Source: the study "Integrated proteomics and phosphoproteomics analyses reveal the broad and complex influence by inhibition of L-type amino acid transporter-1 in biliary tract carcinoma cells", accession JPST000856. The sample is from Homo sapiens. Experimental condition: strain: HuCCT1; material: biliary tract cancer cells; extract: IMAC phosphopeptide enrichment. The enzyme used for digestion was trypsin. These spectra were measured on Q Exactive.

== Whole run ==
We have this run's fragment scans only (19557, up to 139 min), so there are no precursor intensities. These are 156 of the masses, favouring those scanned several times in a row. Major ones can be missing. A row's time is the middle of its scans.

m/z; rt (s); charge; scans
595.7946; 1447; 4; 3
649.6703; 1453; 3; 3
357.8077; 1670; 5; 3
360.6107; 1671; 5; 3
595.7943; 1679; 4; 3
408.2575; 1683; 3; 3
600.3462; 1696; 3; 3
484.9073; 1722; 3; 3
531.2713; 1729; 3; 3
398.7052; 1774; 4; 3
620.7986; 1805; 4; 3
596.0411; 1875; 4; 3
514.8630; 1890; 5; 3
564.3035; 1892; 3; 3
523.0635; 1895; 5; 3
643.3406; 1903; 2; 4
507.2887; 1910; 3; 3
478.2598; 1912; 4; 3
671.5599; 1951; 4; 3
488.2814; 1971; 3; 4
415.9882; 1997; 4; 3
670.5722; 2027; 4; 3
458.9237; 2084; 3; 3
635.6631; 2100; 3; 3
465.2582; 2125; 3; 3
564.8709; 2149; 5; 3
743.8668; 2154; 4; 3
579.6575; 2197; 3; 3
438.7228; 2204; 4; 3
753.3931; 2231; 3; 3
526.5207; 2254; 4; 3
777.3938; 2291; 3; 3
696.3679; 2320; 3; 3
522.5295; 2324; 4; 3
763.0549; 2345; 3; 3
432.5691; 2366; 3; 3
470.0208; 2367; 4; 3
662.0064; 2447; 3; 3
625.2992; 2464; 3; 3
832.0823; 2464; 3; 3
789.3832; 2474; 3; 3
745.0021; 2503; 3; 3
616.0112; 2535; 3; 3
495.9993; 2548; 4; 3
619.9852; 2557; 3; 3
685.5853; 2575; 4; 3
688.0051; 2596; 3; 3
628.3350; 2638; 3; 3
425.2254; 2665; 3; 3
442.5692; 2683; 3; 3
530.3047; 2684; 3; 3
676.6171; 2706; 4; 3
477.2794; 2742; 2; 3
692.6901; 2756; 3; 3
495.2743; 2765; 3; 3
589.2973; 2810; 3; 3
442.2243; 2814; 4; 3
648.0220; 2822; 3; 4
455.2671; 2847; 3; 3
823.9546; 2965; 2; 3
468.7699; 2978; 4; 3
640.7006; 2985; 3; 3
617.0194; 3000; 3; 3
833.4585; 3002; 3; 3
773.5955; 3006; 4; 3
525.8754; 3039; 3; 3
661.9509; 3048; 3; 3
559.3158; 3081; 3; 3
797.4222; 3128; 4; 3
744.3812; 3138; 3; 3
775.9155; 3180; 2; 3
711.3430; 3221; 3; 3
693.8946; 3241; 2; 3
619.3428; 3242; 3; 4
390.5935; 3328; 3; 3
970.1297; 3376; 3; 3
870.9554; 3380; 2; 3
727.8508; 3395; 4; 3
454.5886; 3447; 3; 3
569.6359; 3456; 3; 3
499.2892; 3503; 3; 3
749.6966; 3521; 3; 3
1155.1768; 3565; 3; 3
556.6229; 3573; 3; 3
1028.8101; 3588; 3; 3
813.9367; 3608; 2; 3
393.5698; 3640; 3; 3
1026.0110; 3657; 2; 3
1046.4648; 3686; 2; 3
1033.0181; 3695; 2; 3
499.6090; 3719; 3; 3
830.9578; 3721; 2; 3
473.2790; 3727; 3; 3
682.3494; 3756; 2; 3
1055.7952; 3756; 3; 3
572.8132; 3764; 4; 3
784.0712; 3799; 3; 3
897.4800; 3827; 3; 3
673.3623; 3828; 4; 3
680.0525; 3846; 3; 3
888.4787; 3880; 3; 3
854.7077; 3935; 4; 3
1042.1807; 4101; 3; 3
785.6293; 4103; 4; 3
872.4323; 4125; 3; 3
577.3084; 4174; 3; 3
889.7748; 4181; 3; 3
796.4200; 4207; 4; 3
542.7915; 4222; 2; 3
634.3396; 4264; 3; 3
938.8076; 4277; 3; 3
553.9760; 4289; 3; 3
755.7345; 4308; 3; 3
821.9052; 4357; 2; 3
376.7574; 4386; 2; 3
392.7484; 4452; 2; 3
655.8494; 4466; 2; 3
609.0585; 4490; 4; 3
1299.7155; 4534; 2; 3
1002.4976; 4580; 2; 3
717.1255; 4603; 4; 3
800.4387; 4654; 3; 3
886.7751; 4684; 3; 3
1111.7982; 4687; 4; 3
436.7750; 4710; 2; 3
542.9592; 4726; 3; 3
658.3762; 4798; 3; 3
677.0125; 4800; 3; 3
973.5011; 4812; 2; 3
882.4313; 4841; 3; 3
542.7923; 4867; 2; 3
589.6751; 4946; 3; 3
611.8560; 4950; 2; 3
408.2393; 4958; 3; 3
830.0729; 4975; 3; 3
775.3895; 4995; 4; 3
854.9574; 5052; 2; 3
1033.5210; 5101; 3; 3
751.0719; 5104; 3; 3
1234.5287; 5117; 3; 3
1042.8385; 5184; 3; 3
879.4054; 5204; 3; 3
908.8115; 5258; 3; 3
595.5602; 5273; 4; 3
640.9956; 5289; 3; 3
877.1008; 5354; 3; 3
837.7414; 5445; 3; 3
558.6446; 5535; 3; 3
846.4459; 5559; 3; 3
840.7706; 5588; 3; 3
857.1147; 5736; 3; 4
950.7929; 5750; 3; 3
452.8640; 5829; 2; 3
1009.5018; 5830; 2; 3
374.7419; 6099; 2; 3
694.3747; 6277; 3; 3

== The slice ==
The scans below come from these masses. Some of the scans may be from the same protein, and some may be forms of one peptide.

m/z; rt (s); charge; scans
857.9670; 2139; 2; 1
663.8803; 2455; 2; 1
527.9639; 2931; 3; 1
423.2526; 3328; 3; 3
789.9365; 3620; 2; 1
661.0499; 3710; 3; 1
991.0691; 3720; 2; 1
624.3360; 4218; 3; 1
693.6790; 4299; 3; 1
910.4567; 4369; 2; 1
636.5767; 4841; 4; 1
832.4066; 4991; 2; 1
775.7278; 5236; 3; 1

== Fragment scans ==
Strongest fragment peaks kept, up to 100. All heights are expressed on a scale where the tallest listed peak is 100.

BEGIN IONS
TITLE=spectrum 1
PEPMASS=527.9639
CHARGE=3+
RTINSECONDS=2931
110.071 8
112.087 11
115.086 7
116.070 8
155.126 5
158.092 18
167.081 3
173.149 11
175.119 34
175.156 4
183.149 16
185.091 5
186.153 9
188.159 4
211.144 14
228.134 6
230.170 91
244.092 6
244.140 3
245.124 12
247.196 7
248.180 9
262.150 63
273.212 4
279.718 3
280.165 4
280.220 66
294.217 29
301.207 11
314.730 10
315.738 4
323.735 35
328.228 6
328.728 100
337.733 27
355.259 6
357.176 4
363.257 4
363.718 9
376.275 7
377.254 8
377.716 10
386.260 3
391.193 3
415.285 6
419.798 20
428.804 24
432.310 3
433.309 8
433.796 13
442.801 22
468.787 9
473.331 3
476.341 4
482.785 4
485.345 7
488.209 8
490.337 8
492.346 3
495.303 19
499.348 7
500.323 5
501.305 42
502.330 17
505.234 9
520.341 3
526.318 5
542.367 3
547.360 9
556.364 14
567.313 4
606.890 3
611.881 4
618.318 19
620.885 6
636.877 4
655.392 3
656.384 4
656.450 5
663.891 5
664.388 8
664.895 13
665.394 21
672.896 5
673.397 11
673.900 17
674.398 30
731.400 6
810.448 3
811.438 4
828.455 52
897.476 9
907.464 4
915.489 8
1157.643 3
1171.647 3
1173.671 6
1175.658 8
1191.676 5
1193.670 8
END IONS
Peptide candidates:
#1 [TMT6plex]-K[TMT6plex]S[Phospho]PIINESR - 99%
From: Serine/threonine-protein kinase PRP4 homolog (PRP4K, Q13523)
Annotated peaks: {"328.728": "b2-H3PO4 2+", "230.170": "tag ion", "262.150": "y2", "828.455": "y7", "175.119": "y1", "294.217": "b1 2+", "495.303": "precursor-H3PO4 3+", "618.318": "y5", "158.092": "y1-NH3", "433.796": "b4-H3PO4 2+", "245.124": "y2-NH3", "112.087": "R-NH3 immonium", "377.716": "b2 2+", "547.360": "b6-H3PO4 2+", "505.234": "y4", "897.476": "y8-H3PO4", "490.337": "b5-H3PO4 2+", "488.209": "y4-NH3", "377.254": "b3-H3PO4 2+", "1173.671": "b6-H2O", "731.400": "y6", "656.450": "b2-H3PO4", "357.176": "int. INE", "611.881": "b7-H3PO4 2+", "567.313": "int. PIINE", "482.785": "b4 2+", "810.448": "y7-H2O", "391.193": "y3", "655.392": "b8-H3PO4 2+", "244.140": "y2-H2O"}

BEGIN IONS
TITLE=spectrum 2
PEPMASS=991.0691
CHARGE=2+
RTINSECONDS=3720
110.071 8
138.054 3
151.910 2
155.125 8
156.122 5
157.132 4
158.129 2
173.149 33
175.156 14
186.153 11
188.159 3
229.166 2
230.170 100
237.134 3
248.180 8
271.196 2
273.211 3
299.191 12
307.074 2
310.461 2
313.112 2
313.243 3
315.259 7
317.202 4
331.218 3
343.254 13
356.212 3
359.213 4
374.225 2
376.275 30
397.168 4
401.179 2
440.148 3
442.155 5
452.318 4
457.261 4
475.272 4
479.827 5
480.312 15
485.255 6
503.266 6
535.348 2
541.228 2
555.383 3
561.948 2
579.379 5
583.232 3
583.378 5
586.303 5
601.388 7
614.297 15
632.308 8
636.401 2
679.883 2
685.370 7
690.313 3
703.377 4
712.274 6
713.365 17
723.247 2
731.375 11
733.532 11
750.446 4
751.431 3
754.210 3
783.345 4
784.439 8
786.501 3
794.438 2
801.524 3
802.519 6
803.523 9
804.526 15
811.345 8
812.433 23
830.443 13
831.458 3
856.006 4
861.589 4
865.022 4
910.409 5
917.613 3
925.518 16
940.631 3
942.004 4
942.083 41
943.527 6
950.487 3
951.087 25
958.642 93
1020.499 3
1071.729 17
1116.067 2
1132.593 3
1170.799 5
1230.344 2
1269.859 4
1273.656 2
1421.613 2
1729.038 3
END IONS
Peptide candidates:
#1 [TMT6plex]-S[Phospho]GEEVVIPQK[TMT6plex]K[TMT6plex] - 99%
From: Nucleolin (NCL, P19338)
Annotated peaks: {"230.170": "tag ion", "958.642": "y4", "942.083": "precursor-H3PO4 2+", "376.275": "y1", "812.433": "b6-H3PO4", "1071.729": "y5", "713.365": "b5-H3PO4", "925.518": "b7-H3PO4", "614.297": "b4-H3PO4", "733.532": "y2", "811.345": "b5", "485.255": "b3-H3PO4", "712.274": "b4", "1170.799": "y6", "910.409": "b6", "583.378": "int. PQK[TMT6plex]", "1269.859": "y7", "397.168": "b1", "783.345": "a5", "861.589": "y3", "356.212": "b2-H3PO4", "940.631": "y4-H2O", "583.232": "b3", "794.438": "b10-H2O 2+"}

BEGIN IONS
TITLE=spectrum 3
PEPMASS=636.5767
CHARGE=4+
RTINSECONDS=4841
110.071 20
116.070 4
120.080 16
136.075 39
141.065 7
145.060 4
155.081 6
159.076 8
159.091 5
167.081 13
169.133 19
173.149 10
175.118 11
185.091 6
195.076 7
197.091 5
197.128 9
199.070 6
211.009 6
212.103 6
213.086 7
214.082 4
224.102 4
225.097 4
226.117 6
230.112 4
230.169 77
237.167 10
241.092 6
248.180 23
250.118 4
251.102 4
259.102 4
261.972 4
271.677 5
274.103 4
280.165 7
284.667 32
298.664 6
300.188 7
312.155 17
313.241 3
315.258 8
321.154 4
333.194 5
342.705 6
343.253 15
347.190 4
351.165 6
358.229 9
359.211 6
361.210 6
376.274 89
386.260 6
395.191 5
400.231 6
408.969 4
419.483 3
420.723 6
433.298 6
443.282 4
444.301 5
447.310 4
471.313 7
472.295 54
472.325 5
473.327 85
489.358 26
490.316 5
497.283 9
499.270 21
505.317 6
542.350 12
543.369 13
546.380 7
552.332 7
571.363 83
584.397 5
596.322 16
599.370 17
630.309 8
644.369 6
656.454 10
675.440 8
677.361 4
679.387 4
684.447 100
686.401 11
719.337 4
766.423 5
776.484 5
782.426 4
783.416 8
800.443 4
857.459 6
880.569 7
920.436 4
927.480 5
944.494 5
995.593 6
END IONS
Peptide candidates:
#1 [TMT6plex]-IEVLPVDTGAGGYSGNSGS[Phospho]PK[TMT6plex] - 99%
From: USP6 N-terminal-like protein (USP6NL, Q92738)
Annotated peaks: {"684.447": "b4", "376.274": "y1", "473.327": "y2", "571.363": "b3", "230.169": "tag ion", "472.295": "b2", "136.075": "Y immonium", "169.133": "int. PV-CO", "599.370": "y4-H3PO4", "312.155": "y3-NH3 2+", "343.253": "b1", "543.369": "a3", "542.350": "y3-H3PO4", "686.401": "y5-H3PO4", "237.167": "y2 2+", "656.454": "a4", "197.128": "int. PV", "159.076": "int. TG", "315.258": "a1", "880.569": "b6", "141.065": "int. TG-H2O", "300.188": "y4-H3PO4 2+", "995.593": "b7", "212.103": "int. TGA-H2O", "241.092": "int. SGN-H2O", "857.459": "y7-H3PO4", "444.301": "a2", "944.494": "y8-H3PO4", "271.677": "y3-H3PO4 2+", "251.102": "int. YS", "259.102": "int. SGN", "145.060": "int. SG", "800.443": "y6-H3PO4", "230.112": "int. TGA", "274.103": "int. DTG"}

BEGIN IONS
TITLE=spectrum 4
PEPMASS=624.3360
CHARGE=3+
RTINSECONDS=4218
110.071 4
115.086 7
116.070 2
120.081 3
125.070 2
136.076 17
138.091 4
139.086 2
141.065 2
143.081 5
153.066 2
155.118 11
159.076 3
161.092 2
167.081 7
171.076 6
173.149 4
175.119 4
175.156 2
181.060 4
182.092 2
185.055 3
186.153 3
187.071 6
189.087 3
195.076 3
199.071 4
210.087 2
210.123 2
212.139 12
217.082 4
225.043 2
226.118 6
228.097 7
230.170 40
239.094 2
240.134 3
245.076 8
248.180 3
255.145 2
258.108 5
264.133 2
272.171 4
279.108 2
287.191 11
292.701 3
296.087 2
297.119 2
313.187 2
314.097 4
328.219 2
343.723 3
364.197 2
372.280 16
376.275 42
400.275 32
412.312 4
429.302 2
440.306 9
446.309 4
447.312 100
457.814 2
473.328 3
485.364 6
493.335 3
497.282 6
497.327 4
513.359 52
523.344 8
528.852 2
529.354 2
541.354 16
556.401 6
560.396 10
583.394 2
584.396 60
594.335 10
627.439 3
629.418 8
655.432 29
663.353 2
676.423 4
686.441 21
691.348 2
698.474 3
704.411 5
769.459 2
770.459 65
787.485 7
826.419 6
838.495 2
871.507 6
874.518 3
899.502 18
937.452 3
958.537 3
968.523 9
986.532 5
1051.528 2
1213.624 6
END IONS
Peptide candidates:
#1 [TMT6plex]-GILAADESTGS[Phospho]IAK[TMT6plex] - 99%
From: Fructose-bisphosphate aldolase A (ALDOA, P04075)
Annotated peaks: {"447.312": "y2", "770.459": "b6", "584.396": "b4", "513.359": "b3", "376.275": "y1", "230.170": "tag ion", "400.275": "b2", "655.432": "b5", "686.441": "y5-H3PO4", "899.502": "b7", "372.280": "a2", "287.191": "b1", "560.396": "y3", "968.523": "b8-H2O", "245.076": "int. DE", "629.418": "y4-H3PO4", "115.086": "int. AA-CO", "787.485": "y6-H3PO4", "1213.624": "b11-H3PO4", "187.071": "int. AD", "556.401": "a4", "485.364": "a3", "171.076": "int. ST-H2O", "871.507": "a7", "986.532": "b8", "258.108": "int. AAD", "143.081": "int. AA", "199.071": "int. ES-H2O", "217.082": "int. ES", "874.518": "y7-H3PO4", "343.723": "y5-H3PO4 2+", "958.537": "a8", "189.087": "int. ST", "159.076": "int. TG", "627.439": "a5", "364.197": "y4 2+", "161.092": "int. ST-CO", "141.065": "int. TG-H2O", "429.302": "y2-H2O"}

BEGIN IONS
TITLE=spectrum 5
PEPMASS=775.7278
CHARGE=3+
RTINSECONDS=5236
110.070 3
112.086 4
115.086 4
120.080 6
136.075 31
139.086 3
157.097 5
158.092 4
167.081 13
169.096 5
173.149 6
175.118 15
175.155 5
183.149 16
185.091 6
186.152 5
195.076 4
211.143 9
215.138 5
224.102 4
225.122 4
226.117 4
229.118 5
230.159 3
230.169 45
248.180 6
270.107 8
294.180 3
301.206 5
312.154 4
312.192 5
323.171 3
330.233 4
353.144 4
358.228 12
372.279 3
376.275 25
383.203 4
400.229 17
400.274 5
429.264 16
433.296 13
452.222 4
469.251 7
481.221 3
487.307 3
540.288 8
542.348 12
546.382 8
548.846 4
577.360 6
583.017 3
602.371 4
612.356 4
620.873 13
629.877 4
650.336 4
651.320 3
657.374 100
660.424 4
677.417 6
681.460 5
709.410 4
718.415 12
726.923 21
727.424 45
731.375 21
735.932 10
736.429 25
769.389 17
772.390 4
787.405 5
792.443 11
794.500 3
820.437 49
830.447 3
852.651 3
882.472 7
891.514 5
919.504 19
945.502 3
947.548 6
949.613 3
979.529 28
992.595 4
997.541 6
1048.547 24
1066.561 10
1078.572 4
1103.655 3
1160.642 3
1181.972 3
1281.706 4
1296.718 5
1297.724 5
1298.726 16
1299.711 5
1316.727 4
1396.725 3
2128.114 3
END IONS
Peptide candidates:
#1 [TMT6plex]-QALDYVELSPLTQAS[Phospho]PQR - 98%
From: TRIO and F-actin-binding protein (TRIOBP, Q9H2D6)
Annotated peaks: {"657.374": "b4", "820.437": "b5", "230.169": "tag ion", "136.075": "Y immonium", "979.529": "y9-H3PO4", "1048.547": "b7", "919.504": "b6", "769.389": "y7-H3PO4", "400.229": "y3", "429.264": "b2", "175.118": "y1", "358.228": "b1", "542.348": "b3", "792.443": "a5", "1066.561": "y10-H3PO4", "540.288": "y5-H3PO4", "469.251": "y4-H3PO4", "882.472": "y8-H3PO4", "312.192": "int. PLT", "891.514": "a6", "383.203": "y3-NH3", "112.086": "R-NH3 immonium", "330.233": "a1", "158.092": "y1-NH3", "294.180": "int. PLT-H2O"}

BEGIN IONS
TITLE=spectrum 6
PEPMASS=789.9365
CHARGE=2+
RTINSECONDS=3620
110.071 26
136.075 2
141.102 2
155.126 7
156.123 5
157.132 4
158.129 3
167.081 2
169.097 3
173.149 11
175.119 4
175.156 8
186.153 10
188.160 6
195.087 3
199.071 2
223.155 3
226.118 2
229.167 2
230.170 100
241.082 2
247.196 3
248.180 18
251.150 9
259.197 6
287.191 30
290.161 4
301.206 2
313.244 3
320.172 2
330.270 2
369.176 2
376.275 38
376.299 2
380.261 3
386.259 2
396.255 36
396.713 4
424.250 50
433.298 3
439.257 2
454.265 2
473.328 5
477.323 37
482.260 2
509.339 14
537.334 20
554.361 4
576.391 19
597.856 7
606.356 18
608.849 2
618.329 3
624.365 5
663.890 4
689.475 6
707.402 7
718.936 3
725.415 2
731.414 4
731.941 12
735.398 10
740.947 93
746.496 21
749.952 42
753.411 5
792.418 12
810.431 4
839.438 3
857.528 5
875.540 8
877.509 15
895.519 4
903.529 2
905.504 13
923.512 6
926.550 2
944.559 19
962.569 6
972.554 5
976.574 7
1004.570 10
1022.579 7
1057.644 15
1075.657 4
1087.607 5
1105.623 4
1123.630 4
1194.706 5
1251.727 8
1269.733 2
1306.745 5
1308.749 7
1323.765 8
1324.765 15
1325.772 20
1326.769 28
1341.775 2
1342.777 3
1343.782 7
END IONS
Peptide candidates:
#1 [TMT6plex]-GHLS[Phospho]EGLVTK[TMT6plex] - 99%
From: Mitogen-activated protein kinase 6 (MAPK6, Q16659)
Annotated peaks: {"230.170": "tag ion", "740.947": "precursor-H3PO4 2+", "424.250": "b2", "376.275": "y1", "477.323": "y2", "396.255": "a2", "287.191": "b1", "110.071": "H immonium", "746.496": "y5", "537.334": "b3", "576.391": "y3", "944.559": "y7-H3PO4", "606.356": "b4-H3PO4", "1057.644": "y8-H3PO4", "509.339": "a3", "905.504": "b7-H3PO4", "792.418": "b6-H3PO4", "735.398": "b5-H3PO4", "1004.570": "b8-H3PO4", "251.150": "int. HL", "875.540": "y6", "597.856": "y9-H3PO4 2+", "259.197": "a1", "689.475": "y4", "1194.706": "y9-H3PO4", "857.528": "y6-H2O", "396.713": "b6-H3PO4 2+", "1105.623": "b9-H3PO4", "223.155": "int. HL-CO"}

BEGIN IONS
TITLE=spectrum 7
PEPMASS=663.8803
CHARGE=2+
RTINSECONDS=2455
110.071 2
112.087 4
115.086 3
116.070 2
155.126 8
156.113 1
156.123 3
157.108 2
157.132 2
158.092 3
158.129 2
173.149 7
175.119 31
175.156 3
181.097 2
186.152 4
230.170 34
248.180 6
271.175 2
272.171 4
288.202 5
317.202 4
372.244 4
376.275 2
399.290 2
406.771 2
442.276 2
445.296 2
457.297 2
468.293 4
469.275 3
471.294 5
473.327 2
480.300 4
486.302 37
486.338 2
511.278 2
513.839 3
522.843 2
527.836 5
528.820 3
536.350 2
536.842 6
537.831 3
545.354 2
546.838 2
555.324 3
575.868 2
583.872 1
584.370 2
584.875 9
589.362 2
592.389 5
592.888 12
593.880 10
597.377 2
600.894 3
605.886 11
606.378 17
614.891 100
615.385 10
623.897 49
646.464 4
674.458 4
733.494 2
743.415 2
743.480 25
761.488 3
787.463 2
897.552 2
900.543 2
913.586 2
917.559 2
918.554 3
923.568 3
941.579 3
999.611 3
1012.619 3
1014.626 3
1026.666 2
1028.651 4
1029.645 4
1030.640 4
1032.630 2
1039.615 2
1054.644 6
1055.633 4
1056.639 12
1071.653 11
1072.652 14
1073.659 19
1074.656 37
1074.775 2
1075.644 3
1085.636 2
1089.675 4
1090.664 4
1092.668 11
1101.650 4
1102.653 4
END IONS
Peptide candidates:
#1 [TMT6plex]-SK[TMT6plex]S[Phospho]PTLR - 98%
From: Serine/threonine-protein kinase PRP4 homolog (PRP4K, Q13523)
Annotated peaks: {"614.891": "precursor-H3PO4 2+", "486.302": "y4", "230.170": "tag ion", "175.119": "y1", "743.480": "b3-H3PO4", "471.294": "b5-H3PO4 2+", "288.202": "y2", "527.836": "b6-H3PO4 2+", "468.293": "y4-H2O", "646.464": "a2", "112.087": "R-NH3 immonium", "674.458": "b2", "317.202": "b1", "158.092": "y1-NH3", "555.324": "y5-H3PO4", "469.275": "y4-NH3", "941.579": "b5-H3PO4", "271.175": "y2-NH3", "157.108": "y1-H2O", "511.278": "b5-H2O 2+"}

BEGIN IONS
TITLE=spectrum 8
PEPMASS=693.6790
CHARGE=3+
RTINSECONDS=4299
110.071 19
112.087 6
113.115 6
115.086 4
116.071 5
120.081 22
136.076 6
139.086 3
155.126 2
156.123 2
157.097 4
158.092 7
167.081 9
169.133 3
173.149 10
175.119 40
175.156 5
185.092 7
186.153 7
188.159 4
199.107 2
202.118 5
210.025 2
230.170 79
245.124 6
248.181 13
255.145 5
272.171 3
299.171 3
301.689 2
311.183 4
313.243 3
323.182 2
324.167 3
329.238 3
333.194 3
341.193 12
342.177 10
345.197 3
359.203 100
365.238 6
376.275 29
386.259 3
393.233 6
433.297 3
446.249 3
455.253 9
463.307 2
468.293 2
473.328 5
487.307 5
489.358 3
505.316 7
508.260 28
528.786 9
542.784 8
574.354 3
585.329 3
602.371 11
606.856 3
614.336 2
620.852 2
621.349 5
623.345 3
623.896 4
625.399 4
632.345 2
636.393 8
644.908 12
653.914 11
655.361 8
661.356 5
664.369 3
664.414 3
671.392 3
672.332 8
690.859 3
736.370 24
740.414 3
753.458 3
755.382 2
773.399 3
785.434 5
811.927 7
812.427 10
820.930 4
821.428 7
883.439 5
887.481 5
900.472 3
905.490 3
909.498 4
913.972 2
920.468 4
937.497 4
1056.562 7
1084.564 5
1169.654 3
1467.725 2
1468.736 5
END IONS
Peptide candidates:
#1 [TMT6plex]-YDLDFK[TMT6plex]S[Phospho]PTDPSR - 85%
#2 [TMT6plex]-YDLDFK[TMT6plex]SPT[Phospho]DPSR - 15%
Too few site-determining ions to place the modification firmly.
From: Gamma-enolase (ENO2, P09104)
Annotated peaks (first sequence): {"359.203": "y3", "230.170": "tag ion", "175.119": "y1", "508.260": "b2", "736.370": "b4", "120.081": "F immonium", "341.193": "y3-H2O", "812.427": "b10-H3PO4 2+ M+1", "342.177": "y3-NH3", "655.361": "b7-H3PO4 2+", "672.332": "y6", "158.092": "y1-NH3", "811.927": "b10-H3PO4 2+", "393.233": "b1", "365.238": "a1", "245.124": "y2-NH3", "136.076": "Y immonium", "112.087": "R-NH3 immonium", "621.349": "b3", "883.439": "b5", "623.345": "y9-H3PO4 2+", "620.852": "b6 2+"}

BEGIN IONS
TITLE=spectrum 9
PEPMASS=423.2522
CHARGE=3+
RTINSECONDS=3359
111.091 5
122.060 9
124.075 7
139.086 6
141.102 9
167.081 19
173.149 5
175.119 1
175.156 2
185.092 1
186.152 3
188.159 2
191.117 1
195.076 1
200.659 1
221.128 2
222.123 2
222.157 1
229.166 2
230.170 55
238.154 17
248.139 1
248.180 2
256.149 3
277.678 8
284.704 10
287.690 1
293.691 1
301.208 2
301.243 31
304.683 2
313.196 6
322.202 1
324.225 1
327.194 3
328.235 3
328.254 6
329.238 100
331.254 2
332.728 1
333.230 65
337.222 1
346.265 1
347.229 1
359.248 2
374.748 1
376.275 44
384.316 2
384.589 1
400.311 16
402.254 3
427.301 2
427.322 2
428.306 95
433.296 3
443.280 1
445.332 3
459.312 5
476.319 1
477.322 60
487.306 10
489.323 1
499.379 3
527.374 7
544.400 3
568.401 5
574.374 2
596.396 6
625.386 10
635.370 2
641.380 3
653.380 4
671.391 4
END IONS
Peptide candidates:
#1 [TMT6plex]-VVVS[Phospho]PTK[TMT6plex] - 99%
From: Nucleolin (NCL, P19338)
Annotated peaks: {"329.238": "b1", "428.306": "b2", "477.322": "y2", "230.170": "tag ion", "376.275": "y1", "301.243": "a1", "400.311": "a2", "527.374": "b3", "596.396": "b4-H3PO4", "459.312": "y2-H2O", "499.379": "a3", "574.374": "y3", "359.248": "y1-NH3", "322.202": "y4-H3PO4 2+", "287.690": "y3 2+"}

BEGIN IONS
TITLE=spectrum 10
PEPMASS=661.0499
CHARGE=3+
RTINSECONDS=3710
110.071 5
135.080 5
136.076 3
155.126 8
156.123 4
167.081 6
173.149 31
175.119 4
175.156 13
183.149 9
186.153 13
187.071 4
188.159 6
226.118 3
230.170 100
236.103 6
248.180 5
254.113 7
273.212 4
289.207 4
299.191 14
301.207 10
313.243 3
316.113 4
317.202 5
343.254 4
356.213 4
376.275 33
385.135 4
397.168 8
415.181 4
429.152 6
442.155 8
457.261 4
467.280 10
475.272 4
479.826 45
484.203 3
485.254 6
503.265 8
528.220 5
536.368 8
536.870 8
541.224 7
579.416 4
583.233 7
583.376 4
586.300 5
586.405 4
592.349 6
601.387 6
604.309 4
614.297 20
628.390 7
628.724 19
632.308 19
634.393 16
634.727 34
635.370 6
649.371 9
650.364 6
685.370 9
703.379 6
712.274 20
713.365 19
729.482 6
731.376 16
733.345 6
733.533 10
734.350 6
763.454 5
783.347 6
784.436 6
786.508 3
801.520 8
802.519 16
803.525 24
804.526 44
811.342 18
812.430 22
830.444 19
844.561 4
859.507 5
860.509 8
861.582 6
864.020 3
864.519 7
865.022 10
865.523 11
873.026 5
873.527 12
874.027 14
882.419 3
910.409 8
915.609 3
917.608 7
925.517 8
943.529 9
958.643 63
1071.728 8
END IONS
Same neutral mass as scan 2, in a different charge state and at about the same time. The peaks in common include scan 2's b3, b4, b5, b6, y1, y2, y4 and y5.
Peptide candidates:
#1 [TMT6plex]-S[Phospho]GEEVVIPQK[TMT6plex]K[TMT6plex] - 99%
From: Nucleolin (NCL, P19338)
Annotated peaks: {"230.170": "tag ion", "958.643": "y4", "479.826": "y4 2+", "376.275": "y1", "812.430": "b6-H3PO4", "712.274": "b4", "614.297": "b4-H3PO4", "713.365": "b5-H3PO4", "811.342": "b5", "733.533": "y2", "1071.728": "y5", "910.409": "b6", "925.517": "b7-H3PO4", "536.870": "y5 2+ M+1", "536.368": "y5 2+", "397.168": "b1", "583.233": "b3", "628.390": "precursor-H3PO4 3+", "485.254": "b3-H3PO4", "783.347": "a5", "583.376": "int. PQK[TMT6plex]", "844.561": "y3-NH3", "415.181": "int. GEEV", "316.113": "int. GEE", "356.213": "b2-H3PO4", "882.419": "a6"}

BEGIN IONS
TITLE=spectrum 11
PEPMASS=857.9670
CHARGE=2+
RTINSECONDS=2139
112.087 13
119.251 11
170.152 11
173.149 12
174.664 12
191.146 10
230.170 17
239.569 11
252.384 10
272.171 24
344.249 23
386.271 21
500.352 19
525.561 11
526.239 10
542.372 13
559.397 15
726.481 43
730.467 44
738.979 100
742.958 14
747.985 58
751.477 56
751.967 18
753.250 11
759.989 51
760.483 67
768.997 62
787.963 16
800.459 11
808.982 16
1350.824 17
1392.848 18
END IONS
Peptide candidates:
#1 [TMT6plex]-RRS[Phospho]LS[Phospho]PK[TMT6plex]PR - 90%
From: Serine/threonine-protein kinase PRP4 homolog (PRP4K, Q13523)
Annotated peaks: {"726.481": "y4", "272.171": "y2", "386.271": "b1", "230.170": "tag ion", "808.982": "precursor-H3PO4 2+", "112.087": "R-NH3 immonium", "542.372": "b2"}

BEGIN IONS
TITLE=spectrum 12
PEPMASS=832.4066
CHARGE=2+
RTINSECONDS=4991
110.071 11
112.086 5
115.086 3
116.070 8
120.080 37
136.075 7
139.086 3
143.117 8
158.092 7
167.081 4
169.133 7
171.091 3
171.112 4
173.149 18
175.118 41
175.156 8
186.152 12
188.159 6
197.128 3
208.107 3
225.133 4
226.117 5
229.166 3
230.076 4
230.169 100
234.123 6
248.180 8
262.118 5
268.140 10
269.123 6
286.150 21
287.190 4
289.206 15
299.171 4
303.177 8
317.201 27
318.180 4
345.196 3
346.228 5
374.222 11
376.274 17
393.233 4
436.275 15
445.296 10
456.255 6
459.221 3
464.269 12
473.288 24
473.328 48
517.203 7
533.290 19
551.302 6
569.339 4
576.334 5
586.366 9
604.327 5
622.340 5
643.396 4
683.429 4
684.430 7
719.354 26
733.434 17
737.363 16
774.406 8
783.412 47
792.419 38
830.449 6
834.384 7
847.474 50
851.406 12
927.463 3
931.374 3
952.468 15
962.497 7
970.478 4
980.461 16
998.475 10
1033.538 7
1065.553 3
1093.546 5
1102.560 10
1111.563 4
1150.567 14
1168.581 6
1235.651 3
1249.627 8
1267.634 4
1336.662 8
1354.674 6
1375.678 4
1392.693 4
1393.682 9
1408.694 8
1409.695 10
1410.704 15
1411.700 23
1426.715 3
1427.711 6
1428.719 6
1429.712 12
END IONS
Peptide candidates:
#1 [TMT6plex]-SFS[Phospho]ADNFIGIQR - 99%
From: Cyclin-Y-like protein 1 (CCNYL1, Q8N7R7)
Annotated peaks: {"230.169": "tag ion", "847.474": "y7", "783.412": "precursor-H3PO4 2+", "175.118": "y1", "120.080": "F immonium", "317.201": "b1", "719.354": "b5-H3PO4", "286.150": "y2-NH3", "533.290": "b3-H3PO4", "733.434": "y6", "980.461": "b7-H3PO4", "436.275": "a2", "289.206": "a1", "1150.567": "b9-H3PO4", "464.269": "b2", "1102.560": "y10-H3PO4", "586.366": "y5", "1249.627": "y11-H3PO4", "143.117": "int. IG-CO", "303.177": "y2", "1033.538": "y9", "962.497": "y8", "158.092": "y1-NH3", "830.449": "y7-NH3", "234.123": "int. NF-CO", "456.255": "y4-NH3", "604.327": "b4-H3PO4", "1093.546": "b8-H3PO4", "262.118": "int. NF", "112.086": "R-NH3 immonium", "318.180": "int. FIG", "230.076": "int. DN", "569.339": "y5-NH3", "299.171": "int. GIQ", "171.112": "int. IG", "931.374": "b6"}

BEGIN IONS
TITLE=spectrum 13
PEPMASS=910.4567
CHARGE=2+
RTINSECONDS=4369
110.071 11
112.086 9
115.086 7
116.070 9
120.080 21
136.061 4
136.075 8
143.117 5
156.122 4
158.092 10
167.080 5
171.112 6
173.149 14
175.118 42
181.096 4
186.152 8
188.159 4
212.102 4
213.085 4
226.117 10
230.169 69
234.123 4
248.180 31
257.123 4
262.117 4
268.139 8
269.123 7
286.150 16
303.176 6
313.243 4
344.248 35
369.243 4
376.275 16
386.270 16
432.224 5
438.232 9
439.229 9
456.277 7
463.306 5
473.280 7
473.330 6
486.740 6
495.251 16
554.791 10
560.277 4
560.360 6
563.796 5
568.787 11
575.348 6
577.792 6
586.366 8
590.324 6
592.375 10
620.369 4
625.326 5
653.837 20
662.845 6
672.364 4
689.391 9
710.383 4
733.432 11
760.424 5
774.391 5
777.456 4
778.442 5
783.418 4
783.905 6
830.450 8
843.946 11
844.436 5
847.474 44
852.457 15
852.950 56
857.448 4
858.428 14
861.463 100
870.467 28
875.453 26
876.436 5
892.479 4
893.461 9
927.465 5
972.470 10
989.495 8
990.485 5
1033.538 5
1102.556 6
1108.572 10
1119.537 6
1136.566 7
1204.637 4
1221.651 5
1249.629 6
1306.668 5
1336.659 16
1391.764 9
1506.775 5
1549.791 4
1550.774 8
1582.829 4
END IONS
Relative to scan 12, the neutral mass is about 156.10 Da heavier. The peaks in common include that scan's y1, y2, y5, y6, y7 and y9. Moved by the same mass: scan 12's b2 to 620.369 (b3 here).
Peptide candidates:
#1 [TMT6plex]-RSFS[Phospho]ADNFIGIQR - 99%
From: Cyclin-Y-like protein 1 (CCNYL1, Q8N7R7)
Annotated peaks: {"861.463": "precursor-H3PO4 2+", "230.169": "tag ion", "847.474": "y7", "175.118": "y1", "875.453": "b6-H3PO4", "120.080": "F immonium", "653.837": "b10-H3PO4 2+", "495.251": "b7-H3PO4 2+", "286.150": "y2-NH3", "386.270": "b1", "1336.659": "y12-H3PO4", "733.432": "y6", "568.787": "b8-H3PO4 2+", "592.375": "a3", "158.092": "y1-NH3", "438.232": "b6-H3PO4 2+", "689.391": "b4-H3PO4", "112.086": "R-NH3 immonium", "989.495": "b7-H3PO4", "586.366": "y5", "830.450": "y7-NH3", "473.280": "y4", "1136.566": "b8-H3PO4", "456.277": "b2-NH3", "1102.556": "y10-H3PO4", "303.176": "y2", "171.112": "int. IG", "143.117": "int. IG-CO", "625.326": "b9-H3PO4 2+", "1033.538": "y9", "760.424": "b5-H3PO4", "1306.668": "b10-H3PO4", "432.224": "int. NFIG", "234.123": "int. NF-CO", "620.369": "b3", "262.117": "int. NF", "710.383": "b11-H3PO4 2+"}

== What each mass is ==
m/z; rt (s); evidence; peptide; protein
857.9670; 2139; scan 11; [TMT6plex]-RRS[Phospho]LS[Phospho]PK[TMT6plex]PR; PRP4K
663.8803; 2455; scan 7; [TMT6plex]-SK[TMT6plex]S[Phospho]PTLR; PRP4K
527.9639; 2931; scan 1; [TMT6plex]-K[TMT6plex]S[Phospho]PIINESR; PRP4K
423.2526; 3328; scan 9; [TMT6plex]-VVVS[Phospho]PTK[TMT6plex]; NCL
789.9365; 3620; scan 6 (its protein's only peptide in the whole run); [TMT6plex]-GHLS[Phospho]EGLVTK[TMT6plex]; MAPK6 (rests on one peptide)
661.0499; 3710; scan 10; [TMT6plex]-S[Phospho]GEEVVIPQK[TMT6plex]K[TMT6plex]; NCL
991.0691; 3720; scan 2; [TMT6plex]-S[Phospho]GEEVVIPQK[TMT6plex]K[TMT6plex]; NCL
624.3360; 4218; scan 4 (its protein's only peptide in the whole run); [TMT6plex]-GILAADESTGS[Phospho]IAK[TMT6plex]; ALDOA (rests on one peptide)
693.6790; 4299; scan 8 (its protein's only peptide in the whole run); [TMT6plex]-YDLDFK[TMT6plex]S[Phospho]PTDPSR (site uncertain); ENO2 (rests on one peptide)
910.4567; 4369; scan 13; [TMT6plex]-RSFS[Phospho]ADNFIGIQR; CCNYL1
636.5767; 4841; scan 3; [TMT6plex]-IEVLPVDTGAGGYSGNSGS[Phospho]PK[TMT6plex]; USP6NL
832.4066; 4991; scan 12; [TMT6plex]-SFS[Phospho]ADNFIGIQR; CCNYL1
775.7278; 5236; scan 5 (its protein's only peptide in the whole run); [TMT6plex]-QALDYVELSPLTQAS[Phospho]PQR; TRIOBP (rests on one peptide)

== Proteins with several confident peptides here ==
- Scans 1, 7 and 11: 3 peptides of Serine/threonine-protein kinase PRP4 homolog (PRP4K, Q13523). These scans cover residues 239-245, 276-284 and 352-360 of its 1007 residues.
- Scans 2, 9 and 10: 2 peptides of Nucleolin (NCL, P19338). These scans cover residues 42-52 and 64-70 of its 710 residues.
- Scans 12 and 13: 2 peptides of Cyclin-Y-like protein 1 (CCNYL1, Q8N7R7). These scans cover residues 341-353 of its 359 residues.